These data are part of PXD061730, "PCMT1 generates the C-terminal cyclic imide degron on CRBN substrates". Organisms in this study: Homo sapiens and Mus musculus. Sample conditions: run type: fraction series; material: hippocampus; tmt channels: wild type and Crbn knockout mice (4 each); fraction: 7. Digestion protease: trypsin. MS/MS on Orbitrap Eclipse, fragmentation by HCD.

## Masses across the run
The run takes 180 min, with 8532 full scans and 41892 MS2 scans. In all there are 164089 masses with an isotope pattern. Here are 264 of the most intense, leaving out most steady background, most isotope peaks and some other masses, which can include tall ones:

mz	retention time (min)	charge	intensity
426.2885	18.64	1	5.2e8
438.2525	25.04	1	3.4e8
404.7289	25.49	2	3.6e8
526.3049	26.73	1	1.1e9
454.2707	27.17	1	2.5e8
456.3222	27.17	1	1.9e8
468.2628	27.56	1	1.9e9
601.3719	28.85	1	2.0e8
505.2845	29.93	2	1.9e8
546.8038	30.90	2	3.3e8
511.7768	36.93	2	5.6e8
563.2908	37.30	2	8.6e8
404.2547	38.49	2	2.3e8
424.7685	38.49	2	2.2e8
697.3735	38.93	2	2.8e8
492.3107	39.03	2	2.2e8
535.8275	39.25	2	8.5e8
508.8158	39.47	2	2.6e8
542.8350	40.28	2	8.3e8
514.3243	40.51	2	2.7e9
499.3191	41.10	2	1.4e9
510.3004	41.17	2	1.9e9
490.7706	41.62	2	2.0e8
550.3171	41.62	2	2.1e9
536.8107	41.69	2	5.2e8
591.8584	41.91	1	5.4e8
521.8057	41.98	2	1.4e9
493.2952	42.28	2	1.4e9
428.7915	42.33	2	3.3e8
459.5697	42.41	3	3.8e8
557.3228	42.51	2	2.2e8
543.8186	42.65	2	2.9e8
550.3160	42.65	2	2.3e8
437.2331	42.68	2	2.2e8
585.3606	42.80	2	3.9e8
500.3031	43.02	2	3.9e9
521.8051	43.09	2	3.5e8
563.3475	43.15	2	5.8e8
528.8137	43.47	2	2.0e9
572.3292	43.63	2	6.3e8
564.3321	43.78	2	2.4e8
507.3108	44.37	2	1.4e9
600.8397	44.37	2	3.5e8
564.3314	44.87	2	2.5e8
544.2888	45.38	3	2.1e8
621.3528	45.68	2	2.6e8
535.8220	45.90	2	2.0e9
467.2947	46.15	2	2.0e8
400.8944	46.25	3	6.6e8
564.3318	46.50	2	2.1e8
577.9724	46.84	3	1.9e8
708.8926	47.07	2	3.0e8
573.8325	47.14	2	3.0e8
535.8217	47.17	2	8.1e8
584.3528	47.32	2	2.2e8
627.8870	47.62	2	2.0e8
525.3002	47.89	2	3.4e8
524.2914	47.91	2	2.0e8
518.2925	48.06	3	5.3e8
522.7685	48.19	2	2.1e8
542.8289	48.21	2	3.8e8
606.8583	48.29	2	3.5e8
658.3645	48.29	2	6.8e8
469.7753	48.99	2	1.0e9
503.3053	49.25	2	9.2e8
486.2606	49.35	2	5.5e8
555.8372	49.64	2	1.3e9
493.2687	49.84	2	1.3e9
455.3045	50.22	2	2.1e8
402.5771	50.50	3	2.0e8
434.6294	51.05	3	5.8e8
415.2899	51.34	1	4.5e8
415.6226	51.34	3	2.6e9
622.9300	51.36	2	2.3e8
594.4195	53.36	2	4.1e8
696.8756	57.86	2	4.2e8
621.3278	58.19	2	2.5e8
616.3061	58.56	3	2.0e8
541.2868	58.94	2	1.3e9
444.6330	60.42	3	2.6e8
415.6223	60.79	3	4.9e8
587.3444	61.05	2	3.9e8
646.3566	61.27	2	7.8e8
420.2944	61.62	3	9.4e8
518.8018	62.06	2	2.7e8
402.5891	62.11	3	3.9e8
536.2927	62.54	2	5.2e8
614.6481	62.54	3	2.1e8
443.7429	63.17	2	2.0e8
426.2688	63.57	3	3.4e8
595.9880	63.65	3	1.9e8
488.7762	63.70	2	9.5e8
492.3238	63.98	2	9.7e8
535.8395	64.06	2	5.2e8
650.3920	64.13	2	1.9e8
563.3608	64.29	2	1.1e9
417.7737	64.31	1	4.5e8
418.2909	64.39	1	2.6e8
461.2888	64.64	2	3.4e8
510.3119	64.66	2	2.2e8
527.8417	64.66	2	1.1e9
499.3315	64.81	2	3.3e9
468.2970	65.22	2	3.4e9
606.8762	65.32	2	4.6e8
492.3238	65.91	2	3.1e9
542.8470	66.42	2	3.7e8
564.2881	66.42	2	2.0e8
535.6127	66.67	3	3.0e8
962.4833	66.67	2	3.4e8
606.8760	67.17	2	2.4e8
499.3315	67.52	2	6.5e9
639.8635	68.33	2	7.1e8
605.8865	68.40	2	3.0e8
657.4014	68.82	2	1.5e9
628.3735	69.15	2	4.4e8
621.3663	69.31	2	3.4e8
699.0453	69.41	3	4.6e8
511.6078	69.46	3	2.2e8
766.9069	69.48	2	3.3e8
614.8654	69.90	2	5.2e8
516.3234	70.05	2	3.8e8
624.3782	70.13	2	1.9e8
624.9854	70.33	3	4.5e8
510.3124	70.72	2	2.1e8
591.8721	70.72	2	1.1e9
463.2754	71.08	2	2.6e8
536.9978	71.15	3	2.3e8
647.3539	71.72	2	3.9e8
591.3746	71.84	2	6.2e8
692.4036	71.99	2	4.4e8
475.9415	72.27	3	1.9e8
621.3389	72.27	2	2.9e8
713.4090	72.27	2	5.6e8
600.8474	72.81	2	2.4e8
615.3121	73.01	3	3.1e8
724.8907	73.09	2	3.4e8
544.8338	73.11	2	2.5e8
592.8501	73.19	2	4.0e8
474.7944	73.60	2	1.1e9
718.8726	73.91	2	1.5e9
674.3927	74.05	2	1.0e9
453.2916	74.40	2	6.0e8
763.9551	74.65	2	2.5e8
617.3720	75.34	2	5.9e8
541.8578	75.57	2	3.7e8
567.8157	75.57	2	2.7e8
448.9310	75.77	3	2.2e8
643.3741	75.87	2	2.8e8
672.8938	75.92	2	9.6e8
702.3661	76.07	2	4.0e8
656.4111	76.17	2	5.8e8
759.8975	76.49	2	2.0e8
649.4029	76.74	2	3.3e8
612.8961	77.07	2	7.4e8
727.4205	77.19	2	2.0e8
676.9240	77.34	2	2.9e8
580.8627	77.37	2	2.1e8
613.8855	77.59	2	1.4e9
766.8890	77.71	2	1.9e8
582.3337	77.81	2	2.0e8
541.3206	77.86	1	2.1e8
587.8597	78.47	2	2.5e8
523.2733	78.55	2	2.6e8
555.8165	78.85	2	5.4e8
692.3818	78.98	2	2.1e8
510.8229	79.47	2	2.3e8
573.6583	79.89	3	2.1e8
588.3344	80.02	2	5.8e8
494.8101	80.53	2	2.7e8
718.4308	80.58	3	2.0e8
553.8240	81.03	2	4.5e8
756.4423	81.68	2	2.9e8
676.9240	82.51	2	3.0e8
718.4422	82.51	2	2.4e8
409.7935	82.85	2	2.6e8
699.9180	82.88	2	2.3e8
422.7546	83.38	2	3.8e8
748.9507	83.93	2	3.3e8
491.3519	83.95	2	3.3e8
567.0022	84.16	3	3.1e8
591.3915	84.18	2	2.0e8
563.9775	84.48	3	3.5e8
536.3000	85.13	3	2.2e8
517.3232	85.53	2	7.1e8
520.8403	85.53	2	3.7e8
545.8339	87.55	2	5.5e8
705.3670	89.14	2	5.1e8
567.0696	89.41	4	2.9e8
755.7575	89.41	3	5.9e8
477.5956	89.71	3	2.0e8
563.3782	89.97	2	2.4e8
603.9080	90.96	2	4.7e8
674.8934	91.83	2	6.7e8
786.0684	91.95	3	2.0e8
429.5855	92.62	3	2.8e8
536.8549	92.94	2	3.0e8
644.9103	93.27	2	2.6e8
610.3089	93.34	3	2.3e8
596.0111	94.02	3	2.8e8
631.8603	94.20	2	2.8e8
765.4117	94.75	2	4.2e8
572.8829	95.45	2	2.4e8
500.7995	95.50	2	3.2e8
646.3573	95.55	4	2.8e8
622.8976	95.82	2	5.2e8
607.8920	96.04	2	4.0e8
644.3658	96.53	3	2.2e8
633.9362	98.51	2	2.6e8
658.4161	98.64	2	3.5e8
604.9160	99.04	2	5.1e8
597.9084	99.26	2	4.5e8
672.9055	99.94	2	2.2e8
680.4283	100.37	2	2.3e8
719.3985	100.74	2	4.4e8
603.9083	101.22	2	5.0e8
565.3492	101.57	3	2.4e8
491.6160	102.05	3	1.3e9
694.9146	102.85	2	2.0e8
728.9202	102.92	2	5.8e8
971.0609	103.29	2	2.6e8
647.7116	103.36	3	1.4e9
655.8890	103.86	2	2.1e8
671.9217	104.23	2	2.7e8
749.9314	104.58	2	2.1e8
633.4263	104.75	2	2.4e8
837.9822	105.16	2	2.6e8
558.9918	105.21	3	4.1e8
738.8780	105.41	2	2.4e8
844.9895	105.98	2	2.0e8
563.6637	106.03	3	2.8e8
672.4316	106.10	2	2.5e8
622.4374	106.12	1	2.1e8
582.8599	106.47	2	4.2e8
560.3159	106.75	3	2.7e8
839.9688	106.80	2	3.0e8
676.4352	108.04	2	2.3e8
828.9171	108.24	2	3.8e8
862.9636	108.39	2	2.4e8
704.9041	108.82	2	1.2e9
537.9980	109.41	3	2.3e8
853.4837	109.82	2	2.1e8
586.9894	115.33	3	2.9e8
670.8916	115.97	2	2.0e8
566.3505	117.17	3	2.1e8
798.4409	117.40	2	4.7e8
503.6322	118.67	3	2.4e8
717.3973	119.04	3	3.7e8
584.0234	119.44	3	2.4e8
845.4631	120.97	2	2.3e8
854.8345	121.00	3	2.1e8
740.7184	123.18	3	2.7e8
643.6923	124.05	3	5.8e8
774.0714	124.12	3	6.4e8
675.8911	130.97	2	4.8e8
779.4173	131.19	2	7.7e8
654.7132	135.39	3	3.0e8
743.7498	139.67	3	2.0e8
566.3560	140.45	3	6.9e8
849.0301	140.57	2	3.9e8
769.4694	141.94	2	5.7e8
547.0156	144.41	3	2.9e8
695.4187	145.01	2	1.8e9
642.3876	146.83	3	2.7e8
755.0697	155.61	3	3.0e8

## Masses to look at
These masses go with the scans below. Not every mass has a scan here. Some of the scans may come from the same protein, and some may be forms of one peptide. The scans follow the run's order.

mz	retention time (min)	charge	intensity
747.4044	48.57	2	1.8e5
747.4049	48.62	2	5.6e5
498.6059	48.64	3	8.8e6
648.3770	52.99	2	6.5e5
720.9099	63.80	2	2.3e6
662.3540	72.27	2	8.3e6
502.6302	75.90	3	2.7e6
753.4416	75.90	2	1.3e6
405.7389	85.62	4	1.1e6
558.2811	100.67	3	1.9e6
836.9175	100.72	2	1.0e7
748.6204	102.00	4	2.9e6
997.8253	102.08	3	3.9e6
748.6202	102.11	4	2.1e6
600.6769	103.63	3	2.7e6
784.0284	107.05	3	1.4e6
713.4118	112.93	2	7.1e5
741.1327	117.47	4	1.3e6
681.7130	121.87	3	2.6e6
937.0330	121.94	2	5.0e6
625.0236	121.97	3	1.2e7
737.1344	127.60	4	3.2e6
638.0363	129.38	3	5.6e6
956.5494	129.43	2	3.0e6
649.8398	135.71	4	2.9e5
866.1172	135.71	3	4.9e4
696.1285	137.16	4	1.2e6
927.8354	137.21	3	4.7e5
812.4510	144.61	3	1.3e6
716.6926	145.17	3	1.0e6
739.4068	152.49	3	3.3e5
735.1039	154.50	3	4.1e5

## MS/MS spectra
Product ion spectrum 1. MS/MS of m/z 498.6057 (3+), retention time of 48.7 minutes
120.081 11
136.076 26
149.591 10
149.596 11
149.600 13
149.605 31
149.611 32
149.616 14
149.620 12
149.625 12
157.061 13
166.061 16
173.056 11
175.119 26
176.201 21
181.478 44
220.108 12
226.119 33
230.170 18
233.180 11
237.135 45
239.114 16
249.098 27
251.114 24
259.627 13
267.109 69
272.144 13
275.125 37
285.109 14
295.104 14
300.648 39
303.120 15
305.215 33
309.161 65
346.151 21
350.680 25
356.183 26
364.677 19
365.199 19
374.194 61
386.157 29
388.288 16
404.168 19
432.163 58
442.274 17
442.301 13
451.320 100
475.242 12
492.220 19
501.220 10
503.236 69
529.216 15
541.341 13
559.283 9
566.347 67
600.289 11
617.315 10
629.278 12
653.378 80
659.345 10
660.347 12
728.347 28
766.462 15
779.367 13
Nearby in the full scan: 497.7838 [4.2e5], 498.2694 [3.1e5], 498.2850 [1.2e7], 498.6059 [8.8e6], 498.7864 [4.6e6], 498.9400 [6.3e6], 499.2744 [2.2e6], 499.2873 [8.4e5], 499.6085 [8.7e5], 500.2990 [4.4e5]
Candidate: VHHEPQLSDK[TMTpro]
Confidence in the match: 0.99
Matched peaks: b2 = 237.135 | b5 2+ = 300.648 | tag ion = 305.215 | b3-H2O = 356.183 | b6 2+ = 364.677 | b3 = 374.194 | internal-HHE-H2O = 386.157 | internal-HHE = 404.168 | y1 = 451.320 | a4 = 475.242 | internal-HEPQ = 492.220 | internal-HHEP = 501.220 | b4 = 503.236 | y2 = 566.347 | b5 = 600.289 | y3 = 653.378 | b6 = 728.347 | y4 = 766.462

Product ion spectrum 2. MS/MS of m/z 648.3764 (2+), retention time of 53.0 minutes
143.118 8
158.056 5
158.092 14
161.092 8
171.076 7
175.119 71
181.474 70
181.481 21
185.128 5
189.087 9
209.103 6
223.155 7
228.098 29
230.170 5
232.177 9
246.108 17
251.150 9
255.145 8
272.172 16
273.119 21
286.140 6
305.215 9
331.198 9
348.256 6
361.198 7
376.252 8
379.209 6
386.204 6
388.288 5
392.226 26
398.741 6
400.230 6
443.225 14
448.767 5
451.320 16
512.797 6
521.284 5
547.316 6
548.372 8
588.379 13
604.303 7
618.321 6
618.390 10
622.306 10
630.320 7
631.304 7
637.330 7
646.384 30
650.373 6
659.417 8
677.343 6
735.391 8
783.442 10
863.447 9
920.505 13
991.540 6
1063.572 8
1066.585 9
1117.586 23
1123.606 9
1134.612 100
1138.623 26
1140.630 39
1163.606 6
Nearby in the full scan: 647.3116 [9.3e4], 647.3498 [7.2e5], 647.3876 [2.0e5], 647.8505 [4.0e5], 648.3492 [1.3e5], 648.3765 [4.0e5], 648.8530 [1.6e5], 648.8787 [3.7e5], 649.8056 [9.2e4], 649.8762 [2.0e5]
Candidate: [TMTpro]-AGAEDPK[TMTpro]
Confidence in the match: 0.50
Other candidates: anything else 0.50
Matched peaks: tag ion = 305.215 | a1 = 348.256 | b1 = 376.252 | y1 = 451.320 | y2 = 548.372 | y3-NH3 = 646.384 | y6 = 920.505

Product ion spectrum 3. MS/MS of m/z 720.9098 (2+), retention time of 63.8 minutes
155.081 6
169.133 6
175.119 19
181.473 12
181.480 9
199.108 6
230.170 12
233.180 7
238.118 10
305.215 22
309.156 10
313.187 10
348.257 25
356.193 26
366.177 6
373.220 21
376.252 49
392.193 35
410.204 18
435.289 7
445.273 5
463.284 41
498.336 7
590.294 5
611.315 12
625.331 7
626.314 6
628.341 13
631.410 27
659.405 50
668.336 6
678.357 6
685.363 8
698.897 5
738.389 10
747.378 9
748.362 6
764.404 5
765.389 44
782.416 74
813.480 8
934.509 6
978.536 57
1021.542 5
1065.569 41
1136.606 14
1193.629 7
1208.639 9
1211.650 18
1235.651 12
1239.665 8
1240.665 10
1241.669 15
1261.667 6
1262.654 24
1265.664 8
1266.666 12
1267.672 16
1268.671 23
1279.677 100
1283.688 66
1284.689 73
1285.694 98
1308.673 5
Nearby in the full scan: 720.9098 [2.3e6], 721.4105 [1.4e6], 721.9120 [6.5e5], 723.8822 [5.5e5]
Candidate: [TMTpro]-ASPVPGPGTPTR
Confidence in the match: 0.99
Matched peaks: y1 = 175.119 | tag ion = 305.215 | internal-PGPG = 309.156 | a1 = 348.257 | y3-NH3 = 356.193 | y3 = 373.220 | b1 = 376.252 | internal-PGPGT = 410.204 | a2 = 435.289 | b2-H2O = 445.273 | b2 = 463.284 | y6-NH3 = 611.315 | y6 = 628.341 | a4 = 631.410 | b4 = 659.405 | y7-NH3 = 668.336 | y7 = 685.363 | y8-H2O = 764.404 | y8-NH3 = 765.389 | y8 = 782.416 | b6 = 813.480 | y10 = 978.536 | y11 = 1065.569

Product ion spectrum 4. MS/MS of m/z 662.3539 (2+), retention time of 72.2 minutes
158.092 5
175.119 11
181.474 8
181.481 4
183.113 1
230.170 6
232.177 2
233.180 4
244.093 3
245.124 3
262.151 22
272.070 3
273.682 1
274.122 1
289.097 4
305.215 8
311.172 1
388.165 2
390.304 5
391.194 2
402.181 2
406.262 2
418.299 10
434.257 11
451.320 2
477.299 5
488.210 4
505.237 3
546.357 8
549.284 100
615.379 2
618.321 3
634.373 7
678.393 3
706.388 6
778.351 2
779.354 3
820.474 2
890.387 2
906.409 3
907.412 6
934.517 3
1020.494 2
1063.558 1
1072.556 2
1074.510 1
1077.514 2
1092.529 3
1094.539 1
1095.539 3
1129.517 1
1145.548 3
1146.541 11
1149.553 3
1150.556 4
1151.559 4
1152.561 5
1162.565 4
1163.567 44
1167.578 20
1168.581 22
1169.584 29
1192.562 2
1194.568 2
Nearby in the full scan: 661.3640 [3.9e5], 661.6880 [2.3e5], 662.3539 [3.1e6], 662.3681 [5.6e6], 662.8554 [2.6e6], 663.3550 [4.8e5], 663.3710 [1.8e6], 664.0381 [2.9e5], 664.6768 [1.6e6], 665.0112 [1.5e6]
Candidate: [TMTpro]-LQC[Carbamidomethyl]LNESR
Confidence in the match: 0.99
Matched peaks: y1-NH3 = 158.092 | y1 = 175.119 | y2-NH3 = 245.124 | y2 = 262.151 | tag ion = 305.215 | a1 = 390.304 | y3 = 391.194 | b1 = 418.299 | y4-NH3 = 488.210 | y4 = 505.237 | b2 = 546.357 | y5 = 618.321 | a3 = 678.393 | b3 = 706.388 | y6 = 778.351 | y7 = 906.409

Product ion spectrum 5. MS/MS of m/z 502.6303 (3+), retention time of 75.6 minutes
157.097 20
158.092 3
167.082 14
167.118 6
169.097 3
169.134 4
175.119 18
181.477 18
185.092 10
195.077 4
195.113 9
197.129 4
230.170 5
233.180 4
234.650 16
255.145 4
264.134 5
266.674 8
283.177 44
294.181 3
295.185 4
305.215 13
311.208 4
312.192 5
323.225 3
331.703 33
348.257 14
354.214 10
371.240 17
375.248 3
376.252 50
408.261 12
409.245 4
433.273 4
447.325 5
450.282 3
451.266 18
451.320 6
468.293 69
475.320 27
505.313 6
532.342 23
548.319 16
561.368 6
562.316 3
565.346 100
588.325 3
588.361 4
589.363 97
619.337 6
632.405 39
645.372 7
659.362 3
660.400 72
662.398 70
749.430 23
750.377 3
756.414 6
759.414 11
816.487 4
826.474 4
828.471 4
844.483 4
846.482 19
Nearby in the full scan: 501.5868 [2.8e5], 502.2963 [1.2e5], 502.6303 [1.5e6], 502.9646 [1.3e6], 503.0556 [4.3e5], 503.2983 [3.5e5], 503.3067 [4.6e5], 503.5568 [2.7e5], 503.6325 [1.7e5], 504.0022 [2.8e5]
Candidate: [TMTpro]-AVGGAPSPPPPVR
Confidence in the match: 0.99
Matched peaks: internal-VG = 157.097 | y1-NH3 = 158.092 | internal-PS-H2O = 167.082 | internal-PP-CO = 167.118 | internal-AP = 169.097 | internal-PV-CO = 169.134 | y1 = 175.119 | internal-PS = 185.092 | internal-PP = 195.113 | internal-PV = 197.129 | y4 2+ = 234.650 | y5 2+ = 283.177 | internal-PPV = 294.181 | tag ion = 305.215 | y6 2+ = 331.703 | a1 = 348.257 | y3-NH3 = 354.214 | y3 = 371.240 | b1 = 376.252 | a2 = 447.325 | y4-H2O = 450.282 | y4-NH3 = 451.266 | y4 = 468.293 | b2 = 475.320 | b3 = 532.342 | y5-NH3 = 548.319 | a4 = 561.368 | y5 = 565.346 | b4 = 589.363 | a5 = 632.405 | y6-NH3 = 645.372 | b5 = 660.400 | y6 = 662.398 | y7 = 749.430 | a7 = 816.487 | b7-H2O = 826.474 | y8-H2O = 828.471 | b7 = 844.483 | y8 = 846.482

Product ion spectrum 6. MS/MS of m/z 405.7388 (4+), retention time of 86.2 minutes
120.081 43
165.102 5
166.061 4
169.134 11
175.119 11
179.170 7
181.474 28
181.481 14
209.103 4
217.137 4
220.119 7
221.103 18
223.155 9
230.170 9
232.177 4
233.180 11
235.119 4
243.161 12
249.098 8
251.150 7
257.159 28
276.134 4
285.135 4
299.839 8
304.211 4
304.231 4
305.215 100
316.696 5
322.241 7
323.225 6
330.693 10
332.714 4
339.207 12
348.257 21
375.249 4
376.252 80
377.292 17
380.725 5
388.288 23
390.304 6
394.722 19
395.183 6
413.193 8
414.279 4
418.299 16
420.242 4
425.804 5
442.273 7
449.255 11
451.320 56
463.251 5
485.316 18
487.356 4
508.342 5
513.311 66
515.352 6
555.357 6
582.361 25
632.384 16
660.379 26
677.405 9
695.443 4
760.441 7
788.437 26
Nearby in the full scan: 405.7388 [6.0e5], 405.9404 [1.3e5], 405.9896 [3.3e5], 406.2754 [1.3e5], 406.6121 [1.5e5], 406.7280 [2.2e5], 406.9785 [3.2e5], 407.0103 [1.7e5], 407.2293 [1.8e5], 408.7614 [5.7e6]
Candidate: [TMTpro]-AHFQHLMK[TMTpro]
Confidence in the match: 0.99
Matched peaks: F immonium = 120.081 | internal-HL-CO = 223.155 | internal-HL = 251.150 | b2 2+ = 257.159 | internal-FQ = 276.134 | internal-HF = 285.135 | tag ion = 305.215 | b3 2+ = 330.693 | a1 = 348.257 | b1 = 376.252 | b4 2+ = 394.722 | internal-HFQ = 413.193 | y1 = 451.320 | b5 2+ = 463.251 | a2 = 485.316 | b2 = 513.311 | y2 = 582.361 | a3 = 632.384 | b3 = 660.379 | y3 = 695.443 | a4 = 760.441 | b4 = 788.437

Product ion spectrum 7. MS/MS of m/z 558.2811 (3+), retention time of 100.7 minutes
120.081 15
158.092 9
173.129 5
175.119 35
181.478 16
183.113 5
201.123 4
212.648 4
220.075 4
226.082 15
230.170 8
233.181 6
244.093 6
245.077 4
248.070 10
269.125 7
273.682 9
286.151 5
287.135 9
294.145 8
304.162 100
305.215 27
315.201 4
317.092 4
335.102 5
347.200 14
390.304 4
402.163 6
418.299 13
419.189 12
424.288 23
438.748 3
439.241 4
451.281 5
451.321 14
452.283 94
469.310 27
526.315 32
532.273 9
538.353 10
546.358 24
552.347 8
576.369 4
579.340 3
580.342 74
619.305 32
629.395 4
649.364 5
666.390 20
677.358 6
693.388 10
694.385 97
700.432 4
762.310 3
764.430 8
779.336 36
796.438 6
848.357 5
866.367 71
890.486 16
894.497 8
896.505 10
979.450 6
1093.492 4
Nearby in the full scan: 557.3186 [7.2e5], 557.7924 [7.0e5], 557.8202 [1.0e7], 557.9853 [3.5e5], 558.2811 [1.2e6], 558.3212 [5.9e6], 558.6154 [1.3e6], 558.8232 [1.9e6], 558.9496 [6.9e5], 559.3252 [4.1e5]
Candidate: [TMTpro]-FQNLSC[Carbamidomethyl]SLDER
Confidence in the match: 0.99
Matched peaks: F immonium = 120.081 | y1-NH3 = 158.092 | internal-LS-CO = 173.129 | y1 = 175.119 | internal-LS-H2O = 183.113 | internal-LS = 201.123 | internal-SC[Carbamidomethyl]-CO = 220.075 | internal-DE = 245.077 | internal-SC[Carbamidomethyl] = 248.070 | y2-H2O = 286.151 | y2-NH3 = 287.135 | y2 = 304.162 | tag ion = 305.215 | internal-SC[Carbamidomethyl]S-H2O = 317.092 | internal-SC[Carbamidomethyl]S = 335.102 | y3-NH3 = 402.163 | y3 = 419.189 | a1 = 424.288 | b1 = 452.283 | y4 = 532.273 | a2 = 552.347 | b2 = 580.342 | y5 = 619.305 | a3 = 666.390 | b3-NH3 = 677.358 | b3 = 694.385 | y6-NH3 = 762.310 | y6 = 779.336 | y7-H2O = 848.357 | y7 = 866.367 | b5 = 894.497 | y8 = 979.450 | y9 = 1093.492

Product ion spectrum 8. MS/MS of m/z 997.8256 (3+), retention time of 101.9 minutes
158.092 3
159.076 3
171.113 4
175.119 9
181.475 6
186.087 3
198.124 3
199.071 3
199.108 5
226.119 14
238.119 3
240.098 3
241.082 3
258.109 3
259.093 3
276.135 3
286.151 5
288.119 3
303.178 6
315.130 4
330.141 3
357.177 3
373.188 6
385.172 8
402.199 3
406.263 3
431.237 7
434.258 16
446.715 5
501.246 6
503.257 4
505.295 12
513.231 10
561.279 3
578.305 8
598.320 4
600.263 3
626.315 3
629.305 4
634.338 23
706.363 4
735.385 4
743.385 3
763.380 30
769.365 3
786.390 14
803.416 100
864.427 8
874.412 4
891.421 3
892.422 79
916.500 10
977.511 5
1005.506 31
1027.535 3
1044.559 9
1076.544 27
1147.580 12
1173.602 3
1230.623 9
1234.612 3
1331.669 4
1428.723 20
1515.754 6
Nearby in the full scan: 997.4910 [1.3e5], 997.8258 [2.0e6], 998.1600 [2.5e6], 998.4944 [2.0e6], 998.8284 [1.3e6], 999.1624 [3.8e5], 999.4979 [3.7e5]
Candidate: [TMTpro]-EAEEELAASGGQSPTGEQIPQFQQR
Confidence in the match: 0.99
Matched peaks: y1-NH3 = 158.092 | internal-AS = 159.076 | internal-PT-CO = 171.113 | y1 = 175.119 | internal-GQ = 186.087 | internal-PQ-CO = 198.124 | internal-PT = 199.108 | internal-PQ = 226.119 | internal-EQ-H2O = 240.098 | internal-EE-H2O = 241.082 | internal-EQ = 258.109 | internal-EE = 259.093 | internal-QF = 276.135 | y2-NH3 = 286.151 | internal-TGE = 288.119 | y2 = 303.178 | internal-GEQ = 315.130 | internal-SGGQ = 330.141 | internal-PQF = 373.188 | internal-PTGE = 385.172 | a1 = 406.263 | y3 = 431.237 | b1 = 434.258 | internal-PQFQ = 501.246 | b2 = 505.295 | internal-PTGEQ = 513.231 | y4-NH3 = 561.279 | y4 = 578.305 | internal-PTGEQI = 626.315 | internal-PQFQQ = 629.305 | b3 = 634.338 | y5 = 706.363 | a4 = 735.385 | b4 = 763.380 | y6-NH3 = 786.390 | y6 = 803.416 | a5 = 864.427 | b5-H2O = 874.412 | b5 = 892.422 | y7 = 916.500 | a6 = 977.511 | b6 = 1005.506 | y8-NH3 = 1027.535 | y8 = 1044.559 | b7 = 1076.544 | b8 = 1147.580 | y9 = 1173.602 | y10 = 1230.623 | b9 = 1234.612 | y11 = 1331.669 | y12 = 1428.723 | y13 = 1515.754

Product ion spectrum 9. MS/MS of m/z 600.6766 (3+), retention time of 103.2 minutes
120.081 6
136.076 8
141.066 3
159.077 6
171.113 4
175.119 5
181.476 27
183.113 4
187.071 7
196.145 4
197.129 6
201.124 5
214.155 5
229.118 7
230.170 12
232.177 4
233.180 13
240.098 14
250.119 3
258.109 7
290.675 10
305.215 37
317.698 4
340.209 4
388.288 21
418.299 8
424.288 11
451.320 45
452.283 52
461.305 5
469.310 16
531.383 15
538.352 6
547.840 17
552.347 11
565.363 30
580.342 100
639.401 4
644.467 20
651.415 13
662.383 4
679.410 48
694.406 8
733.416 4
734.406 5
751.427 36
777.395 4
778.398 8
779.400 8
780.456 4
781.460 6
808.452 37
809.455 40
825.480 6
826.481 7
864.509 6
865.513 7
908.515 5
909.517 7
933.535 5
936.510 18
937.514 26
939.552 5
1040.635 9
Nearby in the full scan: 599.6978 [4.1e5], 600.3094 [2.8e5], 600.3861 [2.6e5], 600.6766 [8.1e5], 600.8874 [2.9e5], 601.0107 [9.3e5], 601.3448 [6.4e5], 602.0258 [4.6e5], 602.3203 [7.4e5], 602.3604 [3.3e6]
Candidate: [TMTpro]-FQVEQIGENK[TMTpro]
Confidence in the match: 0.99
Matched peaks: F immonium = 120.081 | internal-GE-CO = 159.077 | internal-IG = 171.113 | internal-GE = 187.071 | internal-VE-CO = 201.124 | internal-VE = 229.118 | internal-EQ-H2O = 240.098 | internal-EQ = 258.109 | tag ion = 305.215 | a1 = 424.288 | y1 = 451.320 | b1 = 452.283 | a2 = 552.347 | y2 = 565.363 | b2 = 580.342 | a3 = 651.415 | b3-NH3 = 662.383 | b3 = 679.410 | y3 = 694.406 | y4-H2O = 733.416 | y4-NH3 = 734.406 | y4 = 751.427 | a4 = 780.456 | b4 = 808.452 | y5 = 864.509 | y5 isotope = 865.513 | a5 = 908.515 | b5 = 936.510

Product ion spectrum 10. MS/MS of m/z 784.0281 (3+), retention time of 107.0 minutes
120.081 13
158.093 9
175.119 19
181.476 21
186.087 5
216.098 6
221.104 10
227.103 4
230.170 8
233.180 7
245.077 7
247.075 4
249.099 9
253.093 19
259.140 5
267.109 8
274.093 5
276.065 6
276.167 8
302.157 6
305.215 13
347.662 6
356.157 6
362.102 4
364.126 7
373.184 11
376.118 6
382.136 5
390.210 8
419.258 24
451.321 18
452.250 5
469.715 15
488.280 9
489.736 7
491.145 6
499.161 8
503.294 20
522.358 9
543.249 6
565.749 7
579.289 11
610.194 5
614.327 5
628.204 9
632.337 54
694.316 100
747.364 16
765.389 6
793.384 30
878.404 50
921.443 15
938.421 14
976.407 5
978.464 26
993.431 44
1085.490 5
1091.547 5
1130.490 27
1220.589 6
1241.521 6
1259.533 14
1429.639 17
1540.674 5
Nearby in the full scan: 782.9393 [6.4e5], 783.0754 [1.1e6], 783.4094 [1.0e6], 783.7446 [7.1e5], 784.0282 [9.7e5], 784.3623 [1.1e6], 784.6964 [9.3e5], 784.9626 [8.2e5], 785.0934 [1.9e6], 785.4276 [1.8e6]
Candidate: [TMTpro]-NC[Carbamidomethyl]DVQGLEHDMDEINTR
Confidence in the match: 0.99
Matched peaks: y1-NH3 = 158.093 | y1 = 175.119 | internal-QG = 186.087 | internal-NT = 216.098 | internal-DE = 245.077 | internal-DM = 247.075 | internal-EH-H2O = 249.099 | internal-HD = 253.093 | y2-NH3 = 259.140 | internal-EH = 267.109 | internal-C[Carbamidomethyl]D = 276.065 | y2 = 276.167 | tag ion = 305.215 | internal-DMD = 362.102 | internal-EHD-H2O = 364.126 | y3-NH3 = 373.184 | internal-MDE = 376.118 | internal-EHD = 382.136 | y3 = 390.210 | b1 = 419.258 | internal-DMDE = 491.145 | internal-HDMD = 499.161 | y4 = 503.294 | y9 2+ = 565.749 | b2 = 579.289 | y5-H2O = 614.327 | y5 = 632.337 | b3 = 694.316 | y6 = 747.364 | a4 = 765.389 | b4 = 793.384 | y7 = 878.404 | b5 = 921.443 | y8-NH3 = 976.407 | b6 = 978.464 | y8 = 993.431 | b7 = 1091.547 | y9 = 1130.490 | b8 = 1220.589 | y10-H2O = 1241.521 | y10 = 1259.533 | y12 = 1429.639 | y13-NH3 = 1540.674

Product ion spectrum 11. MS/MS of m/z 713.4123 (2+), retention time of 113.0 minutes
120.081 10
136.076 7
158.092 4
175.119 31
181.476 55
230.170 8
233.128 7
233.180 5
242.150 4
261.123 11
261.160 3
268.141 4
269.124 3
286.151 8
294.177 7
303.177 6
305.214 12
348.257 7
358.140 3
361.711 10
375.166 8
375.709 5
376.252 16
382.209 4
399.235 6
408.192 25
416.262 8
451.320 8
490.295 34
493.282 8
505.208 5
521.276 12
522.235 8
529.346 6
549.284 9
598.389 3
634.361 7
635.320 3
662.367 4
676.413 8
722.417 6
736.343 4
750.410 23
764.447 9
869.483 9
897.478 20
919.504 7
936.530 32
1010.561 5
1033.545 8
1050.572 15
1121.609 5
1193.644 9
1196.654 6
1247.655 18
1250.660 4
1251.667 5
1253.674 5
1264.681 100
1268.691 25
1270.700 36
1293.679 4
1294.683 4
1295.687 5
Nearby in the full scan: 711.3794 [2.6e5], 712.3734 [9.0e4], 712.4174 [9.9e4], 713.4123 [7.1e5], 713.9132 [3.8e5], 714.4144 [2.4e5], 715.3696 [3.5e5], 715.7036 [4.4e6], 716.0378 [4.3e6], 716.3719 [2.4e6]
Candidate: [TMTpro]-ANPYFILQR
Confidence in the match: 0.99
Matched peaks: F immonium = 120.081 | Y immonium = 136.076 | y1-NH3 = 158.092 | y1 = 175.119 | y2-NH3 = 286.151 | y2 = 303.177 | tag ion = 305.214 | a1 = 348.257 | internal-NPY = 375.166 | b1 = 376.252 | y3-NH3 = 399.235 | internal-PYF = 408.192 | y3 = 416.262 | b2 = 490.295 | internal-PYFI = 521.276 | internal-NPYF = 522.235 | y4 = 529.346 | internal-PYFIL = 634.361 | y5 = 676.413 | a4 = 722.417 | b4 = 750.410 | a5 = 869.483 | b5 = 897.478 | y7-NH3 = 919.504 | y7 = 936.530 | b6 = 1010.561 | y8-NH3 = 1033.545 | y8 = 1050.572

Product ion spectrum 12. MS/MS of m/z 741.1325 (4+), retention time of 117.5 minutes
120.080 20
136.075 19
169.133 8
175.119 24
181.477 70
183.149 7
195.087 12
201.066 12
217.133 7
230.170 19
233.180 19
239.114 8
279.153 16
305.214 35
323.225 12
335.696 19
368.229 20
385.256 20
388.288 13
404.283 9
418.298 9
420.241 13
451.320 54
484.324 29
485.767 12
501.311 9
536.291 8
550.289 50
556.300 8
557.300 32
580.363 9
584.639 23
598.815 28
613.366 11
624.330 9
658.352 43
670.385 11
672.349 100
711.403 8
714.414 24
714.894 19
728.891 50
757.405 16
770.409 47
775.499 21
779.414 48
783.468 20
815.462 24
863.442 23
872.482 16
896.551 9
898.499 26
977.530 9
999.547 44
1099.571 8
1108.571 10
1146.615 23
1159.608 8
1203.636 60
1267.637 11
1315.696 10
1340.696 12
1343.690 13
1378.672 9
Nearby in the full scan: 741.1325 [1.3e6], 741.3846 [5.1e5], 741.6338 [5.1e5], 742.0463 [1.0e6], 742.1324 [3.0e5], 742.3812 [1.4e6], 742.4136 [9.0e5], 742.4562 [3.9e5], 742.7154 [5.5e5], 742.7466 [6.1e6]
Candidate: [TMTpro]-GRPPEEEPFITHGFTM[Oxidation]TTEVPLR
Confidence in the match: 0.99
Matched peaks: F immonium = 120.080 | y1 = 175.119 | internal-HG = 195.087 | internal-TH = 239.114 | tag ion = 305.214 | y3-NH3 = 368.229 | y3 = 385.256 | y4 = 484.324 | b6 2+ = 485.767 | b2-NH3 = 501.311 | b7 2+ = 550.289 | b13 3+ = 584.639 | b8 2+ = 598.815 | y5 = 613.366 | b9 2+ = 672.349 | y6 = 714.414 | b10 2+ = 728.891 | b11-H2O 2+ = 770.409 | b11 2+ = 779.414 | y7 = 815.462 | y8-CH4SO = 898.499 | y9-CH4SO = 999.547 | b7 = 1099.571 | y10-CH4SO = 1146.615 | y11-CH4SO = 1203.636 | y11 = 1267.637 | a9 = 1315.696 | y12-CH4SO = 1340.696 | b9 = 1343.690

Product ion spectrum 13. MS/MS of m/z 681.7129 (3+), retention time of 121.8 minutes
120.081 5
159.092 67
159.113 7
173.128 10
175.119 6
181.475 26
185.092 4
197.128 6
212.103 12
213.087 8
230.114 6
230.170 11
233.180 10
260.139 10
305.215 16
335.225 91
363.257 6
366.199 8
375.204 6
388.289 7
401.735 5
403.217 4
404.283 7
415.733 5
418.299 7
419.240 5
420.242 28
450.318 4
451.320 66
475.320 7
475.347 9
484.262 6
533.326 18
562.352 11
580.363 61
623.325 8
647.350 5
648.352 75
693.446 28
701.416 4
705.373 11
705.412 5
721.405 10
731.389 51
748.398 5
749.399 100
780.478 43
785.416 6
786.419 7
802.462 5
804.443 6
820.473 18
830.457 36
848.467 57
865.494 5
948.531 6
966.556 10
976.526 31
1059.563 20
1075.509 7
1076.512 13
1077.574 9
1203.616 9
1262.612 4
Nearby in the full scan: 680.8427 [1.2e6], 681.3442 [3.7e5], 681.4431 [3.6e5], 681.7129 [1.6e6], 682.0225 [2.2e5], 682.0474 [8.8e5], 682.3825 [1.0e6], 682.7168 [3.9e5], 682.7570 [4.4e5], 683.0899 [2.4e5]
Candidate: [TMTpro]-DLDTVQTWSLEK[TMTpro]
Confidence in the match: 0.99
Matched peaks: W immonium = 159.092 | internal-QT-H2O = 212.103 | internal-QT = 230.114 | tag ion = 305.215 | b1 = 420.242 | y1 = 451.320 | b2 = 533.326 | y2-H2O = 562.352 | y2 = 580.363 | b3 = 648.352 | y3 = 693.446 | a4 = 721.405 | b4-H2O = 731.389 | b4 = 749.399 | y4 = 780.478 | a5 = 820.473 | b5-H2O = 830.457 | b5 = 848.467 | a6 = 948.531 | y5 = 966.556 | b6 = 976.526 | b7-H2O = 1059.563 | b7 = 1077.574

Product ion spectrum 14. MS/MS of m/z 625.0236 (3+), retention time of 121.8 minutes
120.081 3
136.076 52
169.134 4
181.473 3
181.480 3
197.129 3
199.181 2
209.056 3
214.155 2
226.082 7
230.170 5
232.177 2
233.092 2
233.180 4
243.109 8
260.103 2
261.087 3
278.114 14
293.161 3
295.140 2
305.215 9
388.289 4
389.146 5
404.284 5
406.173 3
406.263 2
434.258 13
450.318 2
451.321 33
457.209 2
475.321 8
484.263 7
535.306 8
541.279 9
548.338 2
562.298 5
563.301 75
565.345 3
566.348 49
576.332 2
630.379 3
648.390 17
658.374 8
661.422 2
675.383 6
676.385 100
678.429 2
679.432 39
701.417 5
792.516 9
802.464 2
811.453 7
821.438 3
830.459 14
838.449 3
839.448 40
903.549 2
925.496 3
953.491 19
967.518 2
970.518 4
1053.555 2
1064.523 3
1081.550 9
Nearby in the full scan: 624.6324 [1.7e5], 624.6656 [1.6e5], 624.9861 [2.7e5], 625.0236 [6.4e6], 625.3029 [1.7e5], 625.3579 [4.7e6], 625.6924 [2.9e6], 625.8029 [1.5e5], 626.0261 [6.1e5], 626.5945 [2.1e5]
Candidate: [TMTpro]-EEIYNQLLDK[TMTpro]
Confidence in the match: 0.99
Matched peaks: Y immonium = 136.076 | internal-NQ = 243.109 | internal-YN = 278.114 | tag ion = 305.215 | internal-YNQ = 406.173 | a1 = 406.263 | b1 = 434.258 | y1 = 451.321 | a2 = 535.306 | y2-H2O = 548.338 | b2 = 563.301 | y2 = 566.348 | a3 = 648.390 | b3-H2O = 658.374 | y3-H2O = 661.422 | b3 = 676.385 | y3 = 679.432 | y4 = 792.516 | a4 = 811.453 | b4-H2O = 821.438 | b4 = 839.448 | y5-NH3 = 903.549 | a5 = 925.496 | b5 = 953.491 | a6 = 1053.555 | b6-NH3 = 1064.523 | b6 = 1081.550

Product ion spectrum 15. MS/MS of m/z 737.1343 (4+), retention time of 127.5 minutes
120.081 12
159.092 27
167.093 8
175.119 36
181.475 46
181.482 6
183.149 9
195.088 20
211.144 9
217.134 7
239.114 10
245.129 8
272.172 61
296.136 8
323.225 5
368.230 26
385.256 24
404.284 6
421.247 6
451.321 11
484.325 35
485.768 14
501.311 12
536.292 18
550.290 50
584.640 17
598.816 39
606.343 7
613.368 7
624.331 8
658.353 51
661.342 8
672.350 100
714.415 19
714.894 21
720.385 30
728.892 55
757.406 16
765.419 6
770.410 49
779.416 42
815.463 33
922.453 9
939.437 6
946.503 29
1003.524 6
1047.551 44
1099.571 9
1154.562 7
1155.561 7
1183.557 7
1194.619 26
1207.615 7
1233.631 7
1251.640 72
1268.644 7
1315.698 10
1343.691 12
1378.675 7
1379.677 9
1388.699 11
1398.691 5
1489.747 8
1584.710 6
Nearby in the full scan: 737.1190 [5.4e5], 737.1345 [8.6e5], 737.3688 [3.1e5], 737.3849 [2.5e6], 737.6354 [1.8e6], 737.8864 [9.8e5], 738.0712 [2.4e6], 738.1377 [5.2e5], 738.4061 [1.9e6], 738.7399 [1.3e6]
Against scan 12, this peptide measures about 15.99 Da lighter. The peaks in common include scan 12's b11 2+, b13 3+, y1, y3, y4, y5, y6 and y7. Moved by the same mass: that scan's y11 to 1251.640.
Candidate: [TMTpro]-GRPPEEEPFITHGFTMTTEVPLR
Confidence in the match: 0.99
Matched peaks: F immonium = 120.081 | internal-HG-CO = 167.093 | y1 = 175.119 | internal-PL-CO = 183.149 | internal-HG = 195.088 | internal-PL = 211.144 | internal-PF-CO = 217.134 | internal-TH = 239.114 | internal-PF = 245.129 | internal-THG = 296.136 | y3-NH3 = 368.230 | y3 = 385.256 | b5 2+ = 421.247 | y4 = 484.325 | b6 2+ = 485.768 | b2-NH3 = 501.311 | b7 2+ = 550.290 | b13 3+ = 584.640 | b8 2+ = 598.816 | y5 = 613.368 | b9 2+ = 672.350 | y6 = 714.415 | b10-NH3 2+ = 720.385 | b10 2+ = 728.892 | b11-H2O 2+ = 770.410 | b11 2+ = 779.416 | y7 = 815.463 | y8 = 946.503 | y9 = 1047.551 | b7 = 1099.571 | y10 = 1194.619 | y11-H2O = 1233.631 | y11 = 1251.640 | a9 = 1315.698 | b9 = 1343.691 | y12 = 1388.699 | y13 = 1489.747

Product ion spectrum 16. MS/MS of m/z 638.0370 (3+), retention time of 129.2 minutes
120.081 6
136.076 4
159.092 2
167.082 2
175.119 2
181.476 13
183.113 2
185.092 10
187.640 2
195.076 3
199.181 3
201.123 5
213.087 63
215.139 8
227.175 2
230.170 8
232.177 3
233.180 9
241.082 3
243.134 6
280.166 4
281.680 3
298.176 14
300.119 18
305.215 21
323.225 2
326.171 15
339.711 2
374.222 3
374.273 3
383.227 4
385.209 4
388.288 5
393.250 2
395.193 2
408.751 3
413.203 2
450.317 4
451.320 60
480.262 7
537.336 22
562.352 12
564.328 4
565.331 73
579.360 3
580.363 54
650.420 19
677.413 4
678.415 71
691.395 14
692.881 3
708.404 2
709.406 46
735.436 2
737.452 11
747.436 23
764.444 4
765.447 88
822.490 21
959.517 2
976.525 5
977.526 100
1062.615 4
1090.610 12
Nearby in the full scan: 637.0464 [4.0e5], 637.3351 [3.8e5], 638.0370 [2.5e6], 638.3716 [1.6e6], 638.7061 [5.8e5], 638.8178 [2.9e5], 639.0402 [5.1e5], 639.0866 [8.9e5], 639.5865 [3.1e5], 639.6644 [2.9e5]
Candidate: [TMTpro]-PYLSPDILEEK[TMTpro]
Confidence in the match: 0.99
Matched peaks: Y immonium = 136.076 | internal-SP-H2O = 167.082 | internal-LS-H2O = 183.113 | internal-SP = 185.092 | internal-IL-CO = 199.181 | internal-LS = 201.123 | internal-PD = 213.087 | internal-LE-CO = 215.139 | internal-IL = 227.175 | internal-LE = 243.134 | internal-LSP-H2O = 280.166 | y2-H2O 2+ = 281.680 | internal-LSP = 298.176 | internal-SPD = 300.119 | tag ion = 305.215 | internal-PDI = 326.171 | a1 = 374.273 | internal-LSPD = 413.203 | y1 = 451.320 | a2 = 537.336 | y2-H2O = 562.352 | b2 = 565.331 | y2 = 580.363 | a3 = 650.420 | b3 = 678.415 | y3-H2O = 691.395 | y3 = 709.406 | a4 = 737.452 | b4-H2O = 747.436 | b4 = 765.447 | y4 = 822.490 | b6-H2O = 959.517 | b6 = 977.526 | a7 = 1062.615 | b7 = 1090.610

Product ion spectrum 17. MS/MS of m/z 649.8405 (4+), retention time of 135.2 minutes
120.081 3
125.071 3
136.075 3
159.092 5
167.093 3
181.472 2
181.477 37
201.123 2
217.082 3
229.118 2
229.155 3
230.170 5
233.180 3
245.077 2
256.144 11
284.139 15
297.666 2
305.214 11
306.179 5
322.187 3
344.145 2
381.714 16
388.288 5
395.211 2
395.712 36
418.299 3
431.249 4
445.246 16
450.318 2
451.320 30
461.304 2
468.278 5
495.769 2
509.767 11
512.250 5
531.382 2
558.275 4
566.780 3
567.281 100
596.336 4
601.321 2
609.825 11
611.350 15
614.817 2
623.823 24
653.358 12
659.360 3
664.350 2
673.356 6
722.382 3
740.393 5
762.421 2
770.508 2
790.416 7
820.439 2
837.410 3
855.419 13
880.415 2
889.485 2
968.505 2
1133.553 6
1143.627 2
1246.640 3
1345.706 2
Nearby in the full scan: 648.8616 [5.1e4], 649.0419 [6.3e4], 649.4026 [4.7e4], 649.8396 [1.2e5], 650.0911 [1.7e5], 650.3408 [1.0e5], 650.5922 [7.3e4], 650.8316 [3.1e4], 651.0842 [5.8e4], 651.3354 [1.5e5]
Candidate: [TMTpro]-YQGHVEDLVPWIDEC[Carbamidomethyl]K[TMTpro]
Confidence in the match: 0.99
Matched peaks: Y immonium = 136.075 | W immonium = 159.092 | internal-VE-CO = 201.123 | internal-ED-CO = 217.082 | internal-VE = 229.118 | internal-ED = 245.077 | internal-PW-CO = 256.144 | internal-PW = 284.139 | y2-NH3 2+ = 297.666 | tag ion = 305.214 | y2 2+ = 306.179 | internal-VED = 344.145 | b4 2+ = 395.712 | b5 2+ = 445.246 | y1 = 451.320 | b1 = 468.278 | b6 2+ = 509.767 | internal-PWID = 512.250 | b7-H2O 2+ = 558.275 | b7 2+ = 567.281 | b2 = 596.336 | y2 = 611.350 | b8-H2O 2+ = 614.817 | b8 2+ = 623.823 | b3 = 653.358 | b9-H2O 2+ = 664.350 | b9 2+ = 673.356 | y3-H2O = 722.382 | y3 = 740.393 | a4 = 762.421 | b4 = 790.416 | y4-H2O = 837.410 | y4 = 855.419 | b5 = 889.485 | y5 = 968.505 | b7 = 1133.553 | b8 = 1246.640 | b9 = 1345.706

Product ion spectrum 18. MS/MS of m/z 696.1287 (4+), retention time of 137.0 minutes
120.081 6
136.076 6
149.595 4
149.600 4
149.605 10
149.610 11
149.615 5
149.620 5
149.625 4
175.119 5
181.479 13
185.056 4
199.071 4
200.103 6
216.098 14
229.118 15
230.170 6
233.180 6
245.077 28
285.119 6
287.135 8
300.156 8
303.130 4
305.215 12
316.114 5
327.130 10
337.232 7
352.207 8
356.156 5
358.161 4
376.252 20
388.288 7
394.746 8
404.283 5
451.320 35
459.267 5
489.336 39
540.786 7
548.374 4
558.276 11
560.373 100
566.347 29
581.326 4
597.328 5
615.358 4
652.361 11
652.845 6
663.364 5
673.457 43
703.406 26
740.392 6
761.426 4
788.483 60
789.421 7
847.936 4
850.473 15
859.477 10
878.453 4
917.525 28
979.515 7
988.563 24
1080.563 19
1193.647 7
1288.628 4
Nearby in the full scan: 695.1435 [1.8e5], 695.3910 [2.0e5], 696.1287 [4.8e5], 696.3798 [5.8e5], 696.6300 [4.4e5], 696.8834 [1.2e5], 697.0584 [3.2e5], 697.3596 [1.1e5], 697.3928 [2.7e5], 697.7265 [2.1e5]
Candidate: [TMTpro]-ALALDEAVSQSAQITEFHDK[TMTpro]
Confidence in the match: 0.99
Matched peaks: F immonium = 120.081 | internal-AQ = 200.103 | internal-SQ = 216.098 | internal-LD = 229.118 | internal-DE = 245.077 | internal-SQS-H2O = 285.119 | internal-QSA = 287.135 | internal-ALD = 300.156 | internal-SQS = 303.130 | tag ion = 305.215 | internal-DEA = 316.114 | y3 2+ = 352.207 | internal-LDE = 358.161 | b1 = 376.252 | y1 = 451.320 | b2 = 489.336 | y6 2+ = 540.786 | b3 = 560.373 | y2 = 566.347 | y7 2+ = 597.328 | y8-NH3 2+ = 652.845 | b4 = 673.457 | y3 = 703.406 | y10 2+ = 740.392 | b5 = 788.483 | y12 2+ = 847.936 | y4 = 850.473 | b6 = 917.525 | y5 = 979.515 | b7 = 988.563 | y6 = 1080.563 | y7 = 1193.647

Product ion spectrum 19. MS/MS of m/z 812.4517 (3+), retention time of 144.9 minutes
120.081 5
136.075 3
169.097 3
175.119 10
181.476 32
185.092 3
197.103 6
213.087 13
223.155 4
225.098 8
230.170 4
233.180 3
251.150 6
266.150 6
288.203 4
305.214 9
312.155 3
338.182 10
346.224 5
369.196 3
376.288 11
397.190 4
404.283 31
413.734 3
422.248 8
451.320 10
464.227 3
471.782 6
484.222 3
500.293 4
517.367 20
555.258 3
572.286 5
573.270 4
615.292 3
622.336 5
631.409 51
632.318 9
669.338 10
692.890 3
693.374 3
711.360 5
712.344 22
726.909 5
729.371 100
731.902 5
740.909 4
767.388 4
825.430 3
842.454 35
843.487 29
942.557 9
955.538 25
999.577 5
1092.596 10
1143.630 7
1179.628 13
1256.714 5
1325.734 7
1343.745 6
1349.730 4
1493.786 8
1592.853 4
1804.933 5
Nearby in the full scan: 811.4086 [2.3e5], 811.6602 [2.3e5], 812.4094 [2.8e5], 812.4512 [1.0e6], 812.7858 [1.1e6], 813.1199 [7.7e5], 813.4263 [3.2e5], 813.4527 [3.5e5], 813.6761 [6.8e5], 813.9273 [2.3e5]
Candidate: [TMTpro]-VINPDVGSGLSHLLPPAMSAR
Confidence in the match: 0.99
Matched peaks: internal-PA = 169.097 | y1 = 175.119 | internal-PD-CO = 185.092 | internal-SH-CO = 197.103 | internal-PD = 213.087 | internal-HL-CO = 223.155 | internal-SH = 225.098 | internal-HL = 251.150 | internal-PPA = 266.150 | tag ion = 305.214 | internal-PDV = 312.155 | internal-LSH = 338.182 | a1 = 376.288 | internal-PPAM = 397.190 | b1 = 404.283 | y4 = 464.227 | internal-PPAMS = 484.222 | b2 = 517.367 | internal-PPAMSA = 555.258 | y6-NH3 = 615.292 | b3 = 631.409 | y6 = 632.318 | y7-H2O = 711.360 | y7-NH3 = 712.344 | y7 = 729.371 | b12-H2O 2+ = 731.902 | b12 2+ = 740.909 | y8-NH3 = 825.430 | y8 = 842.454 | b5 = 843.487 | b6 = 942.557 | y9 = 955.538 | b7 = 999.577 | y10 = 1092.596 | b9 = 1143.630 | y11 = 1179.628 | b10 = 1256.714 | b11-H2O = 1325.734 | b11 = 1343.745 | y13 = 1349.730 | y15 = 1493.786 | y16 = 1592.853 | y18 = 1804.933

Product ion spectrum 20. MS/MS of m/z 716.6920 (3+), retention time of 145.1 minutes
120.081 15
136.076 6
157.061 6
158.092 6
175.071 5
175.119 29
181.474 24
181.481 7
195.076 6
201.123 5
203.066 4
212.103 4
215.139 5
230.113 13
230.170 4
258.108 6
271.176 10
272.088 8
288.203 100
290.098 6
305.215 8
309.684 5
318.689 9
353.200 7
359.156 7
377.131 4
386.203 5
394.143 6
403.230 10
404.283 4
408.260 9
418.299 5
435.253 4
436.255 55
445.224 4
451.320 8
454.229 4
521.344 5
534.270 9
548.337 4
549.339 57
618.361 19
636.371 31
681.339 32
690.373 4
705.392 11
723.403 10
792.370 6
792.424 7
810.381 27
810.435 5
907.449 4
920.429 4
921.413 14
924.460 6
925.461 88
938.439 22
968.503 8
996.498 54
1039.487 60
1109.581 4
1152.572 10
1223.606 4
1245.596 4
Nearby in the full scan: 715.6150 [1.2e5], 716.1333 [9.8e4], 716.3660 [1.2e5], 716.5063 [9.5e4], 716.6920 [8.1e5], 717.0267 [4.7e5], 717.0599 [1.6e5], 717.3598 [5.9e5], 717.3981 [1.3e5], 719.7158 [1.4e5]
Candidate: [TMTpro]-MLSSSDAITQEFMDLR
Confidence in the match: 0.50
Other candidates: [TMTpro]-MISSSDAITQEFMDLR 0.50
Matched peaks, assuming the first: F immonium = 120.081 | internal-SS-H2O = 157.061 | y1-NH3 = 158.092 | internal-SS = 175.071 | y1 = 175.119 | internal-LS = 201.123 | internal-SD = 203.066 | internal-TQ-H2O = 212.103 | internal-IT = 215.139 | internal-TQ = 230.113 | internal-QE = 258.108 | y2-NH3 = 271.176 | internal-SSD-H2O = 272.088 | y2 = 288.203 | internal-SSD = 290.098 | tag ion = 305.215 | internal-TQE = 359.156 | internal-SSSD = 377.131 | y3-NH3 = 386.203 | internal-FMD = 394.143 | y3 = 403.230 | a1 = 408.260 | b1 = 436.255 | a2 = 521.344 | y4 = 534.270 | b2 = 549.339 | b3-H2O = 618.361 | b3 = 636.371 | y5 = 681.339 | b4-H2O = 705.392 | b4 = 723.403 | y6-H2O = 792.370 | b5-H2O = 792.424 | y6 = 810.381 | b5 = 810.435 | b6-H2O = 907.449 | y7-H2O = 920.429 | y7-NH3 = 921.413 | b6 = 925.461 | y7 = 938.439 | a7 = 968.503 | b7 = 996.498 | y8 = 1039.487 | b8 = 1109.581 | y9 = 1152.572 | y10 = 1223.606

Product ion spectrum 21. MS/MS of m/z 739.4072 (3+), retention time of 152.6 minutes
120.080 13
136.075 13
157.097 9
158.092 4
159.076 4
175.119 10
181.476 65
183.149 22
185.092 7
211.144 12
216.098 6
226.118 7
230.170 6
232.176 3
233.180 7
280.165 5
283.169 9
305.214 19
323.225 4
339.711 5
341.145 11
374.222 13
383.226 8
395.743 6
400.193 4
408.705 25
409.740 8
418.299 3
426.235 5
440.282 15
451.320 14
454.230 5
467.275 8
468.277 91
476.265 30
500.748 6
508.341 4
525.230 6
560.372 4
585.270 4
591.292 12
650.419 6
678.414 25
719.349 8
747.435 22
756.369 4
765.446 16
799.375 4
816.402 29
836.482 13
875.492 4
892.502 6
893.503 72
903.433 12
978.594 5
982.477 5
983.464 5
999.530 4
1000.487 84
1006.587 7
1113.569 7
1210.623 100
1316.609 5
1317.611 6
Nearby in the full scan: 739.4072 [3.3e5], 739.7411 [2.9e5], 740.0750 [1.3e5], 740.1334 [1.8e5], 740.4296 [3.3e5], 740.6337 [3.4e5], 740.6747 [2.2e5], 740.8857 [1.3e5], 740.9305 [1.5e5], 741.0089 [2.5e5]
Candidate: [TMTpro]-YPLSAGIPLPSPQDLMGR
Confidence in the match: 0.99
Matched peaks: Y immonium = 136.075 | internal-PS-CO = 157.097 | y1-NH3 = 158.092 | internal-SA = 159.076 | y1 = 175.119 | internal-PL-CO = 183.149 | internal-PS = 185.092 | internal-PL = 211.144 | internal-SAG = 216.098 | internal-PQ = 226.118 | tag ion = 305.214 | internal-PQD = 341.145 | y7-NH3 2+ = 400.193 | y7 2+ = 408.705 | internal-PLSAG = 426.235 | a1 = 440.282 | internal-PQDL = 454.230 | b1 = 468.277 | y4 = 476.265 | y9 2+ = 500.748 | internal-PSPQD = 525.230 | internal-PQDLM = 585.270 | y5 = 591.292 | a3 = 650.419 | b3 = 678.414 | y6 = 719.349 | b4-H2O = 747.435 | b4 = 765.446 | y7-NH3 = 799.375 | y7 = 816.402 | b5 = 836.482 | b6-H2O = 875.492 | b6 = 893.503 | y8 = 903.433 | a7 = 978.594 | y9-H2O = 982.477 | y9-NH3 = 983.464 | y9 = 1000.487 | b7 = 1006.587 | y10 = 1113.569 | y11 = 1210.623

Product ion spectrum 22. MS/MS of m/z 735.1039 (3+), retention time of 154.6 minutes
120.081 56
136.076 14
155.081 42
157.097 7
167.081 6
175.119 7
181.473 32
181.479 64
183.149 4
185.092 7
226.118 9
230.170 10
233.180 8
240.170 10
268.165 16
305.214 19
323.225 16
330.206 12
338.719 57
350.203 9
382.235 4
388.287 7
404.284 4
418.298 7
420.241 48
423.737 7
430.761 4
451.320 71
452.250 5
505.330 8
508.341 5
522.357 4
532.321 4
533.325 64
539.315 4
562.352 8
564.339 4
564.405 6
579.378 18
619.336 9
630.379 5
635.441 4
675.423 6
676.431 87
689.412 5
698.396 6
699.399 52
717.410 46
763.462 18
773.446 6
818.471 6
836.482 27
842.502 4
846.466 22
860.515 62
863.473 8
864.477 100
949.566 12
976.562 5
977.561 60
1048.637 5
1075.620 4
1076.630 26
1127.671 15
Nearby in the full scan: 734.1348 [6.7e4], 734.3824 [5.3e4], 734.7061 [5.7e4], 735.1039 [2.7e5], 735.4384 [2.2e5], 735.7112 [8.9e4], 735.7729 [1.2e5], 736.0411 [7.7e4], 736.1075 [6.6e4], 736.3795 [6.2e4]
Candidate: [TMTpro]-DLPSFLVPGLPSPQK[TMTpro]
Confidence in the match: 0.99
Matched peaks: F immonium = 120.081 | internal-PG = 155.081 | internal-PS-CO = 157.097 | internal-PS-H2O = 167.081 | internal-PS = 185.092 | internal-PQ = 226.118 | internal-PGL = 268.165 | tag ion = 305.214 | y3-NH3 2+ = 330.206 | y3 2+ = 338.719 | y4 2+ = 382.235 | b1 = 420.241 | y5 2+ = 430.761 | y1 = 451.320 | internal-PGLPS = 452.250 | a2 = 505.330 | b2 = 533.325 | y2-NH3 = 562.352 | y8 2+ = 564.339 | y2 = 579.378 | b3 = 630.379 | y3 = 676.431 | a4 = 689.412 | b4-H2O = 699.399 | b4 = 717.410 | y4 = 763.462 | a5 = 836.482 | y5-H2O = 842.502 | b5-H2O = 846.466 | y5 = 860.515 | b5 = 864.477 | a6 = 949.566 | b6 = 977.561 | a7 = 1048.637 | b7 = 1076.630 | y8 = 1127.671

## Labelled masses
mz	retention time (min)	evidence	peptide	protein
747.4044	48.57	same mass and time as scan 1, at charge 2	VHHEPQLSDK[TMTpro]	Calu
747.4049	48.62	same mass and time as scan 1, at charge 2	VHHEPQLSDK[TMTpro]	Calu
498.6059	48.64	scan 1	VHHEPQLSDK[TMTpro]	Calu
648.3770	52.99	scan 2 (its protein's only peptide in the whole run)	[TMTpro]-AGAEDPK[TMTpro] (only a guess)	DMBX1, if the peptide is right (rests on one peptide)
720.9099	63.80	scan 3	[TMTpro]-ASPVPGPGTPTR	Tbc1d10b
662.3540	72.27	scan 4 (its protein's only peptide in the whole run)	[TMTpro]-LQC[Carbamidomethyl]LNESR	Pithd1 (rests on one peptide)
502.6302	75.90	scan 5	[TMTpro]-AVGGAPSPPPPVR	Tbc1d10b
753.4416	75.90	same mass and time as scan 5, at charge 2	[TMTpro]-AVGGAPSPPPPVR	Tbc1d10b
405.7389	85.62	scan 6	[TMTpro]-AHFQHLMK[TMTpro]	Macf1
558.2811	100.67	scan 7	[TMTpro]-FQNLSC[Carbamidomethyl]SLDER	Macf1
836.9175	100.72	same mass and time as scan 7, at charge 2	[TMTpro]-FQNLSC[Carbamidomethyl]SLDER	Macf1
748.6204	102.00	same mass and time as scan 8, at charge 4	[TMTpro]-EAEEELAASGGQSPTGEQIPQFQQR	Macf1
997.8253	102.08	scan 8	[TMTpro]-EAEEELAASGGQSPTGEQIPQFQQR	Macf1
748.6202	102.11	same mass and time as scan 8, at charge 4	[TMTpro]-EAEEELAASGGQSPTGEQIPQFQQR	Macf1
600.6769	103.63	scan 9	[TMTpro]-FQVEQIGENK[TMTpro]	Macf1
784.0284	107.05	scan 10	[TMTpro]-NC[Carbamidomethyl]DVQGLEHDMDEINTR	Macf1
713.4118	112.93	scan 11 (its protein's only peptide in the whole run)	[TMTpro]-ANPYFILQR	Tbc1d9 (rests on one peptide)
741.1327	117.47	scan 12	[TMTpro]-GRPPEEEPFITHGFTM[Oxidation]TTEVPLR	Plcb3
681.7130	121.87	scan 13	[TMTpro]-DLDTVQTWSLEK[TMTpro]	Macf1
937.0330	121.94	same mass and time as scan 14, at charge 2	[TMTpro]-EEIYNQLLDK[TMTpro]	Macf1
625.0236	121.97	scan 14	[TMTpro]-EEIYNQLLDK[TMTpro]	Macf1
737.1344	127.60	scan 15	[TMTpro]-GRPPEEEPFITHGFTMTTEVPLR	Plcb3
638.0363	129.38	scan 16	[TMTpro]-PYLSPDILEEK[TMTpro]	Atl3
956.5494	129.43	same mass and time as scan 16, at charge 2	[TMTpro]-PYLSPDILEEK[TMTpro]	Atl3
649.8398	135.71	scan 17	[TMTpro]-YQGHVEDLVPWIDEC[Carbamidomethyl]K[TMTpro]	Macf1
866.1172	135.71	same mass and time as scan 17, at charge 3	[TMTpro]-YQGHVEDLVPWIDEC[Carbamidomethyl]K[TMTpro]	Macf1
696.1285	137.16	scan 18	[TMTpro]-ALALDEAVSQSAQITEFHDK[TMTpro]	a variant or close relative of Macf1
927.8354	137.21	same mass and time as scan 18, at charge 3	[TMTpro]-ALALDEAVSQSAQITEFHDK[TMTpro]	a variant or close relative of Macf1
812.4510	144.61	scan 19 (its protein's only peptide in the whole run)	[TMTpro]-VINPDVGSGLSHLLPPAMSAR	Ccdc22 (rests on one peptide)
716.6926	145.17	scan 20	[TMTpro]-MLSSSDAITQEFMDLR (I or L uncertain)	Macf1
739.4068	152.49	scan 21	[TMTpro]-YPLSAGIPLPSPQDLMGR	Plcb3
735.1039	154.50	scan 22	[TMTpro]-DLPSFLVPGLPSPQK[TMTpro]	Cracd

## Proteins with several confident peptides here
- Scans 3 and 5: 2 peptides of TBC1 domain family member 10B (Tbc1d10b, Q8BHL3). These scans cover residues 128-139 and 658-670 of its 798 residues.
- Scans 6, 7, 8, 9, 10, 13, 14, 17, 18 and 20: 10 peptides of Microtubule-actin cross-linking factor 1, isoforms 1/2/3/4 (Macf1, Q9QXZ0) or of its close relatives.
- Scans 12, 15 and 21: 2 peptides of 1-phosphatidylinositol 4,5-bisphosphate phosphodiesterase beta-3 (Plcb3, P51432). These scans cover residues 368-390 and 445-462 of its 1234 residues.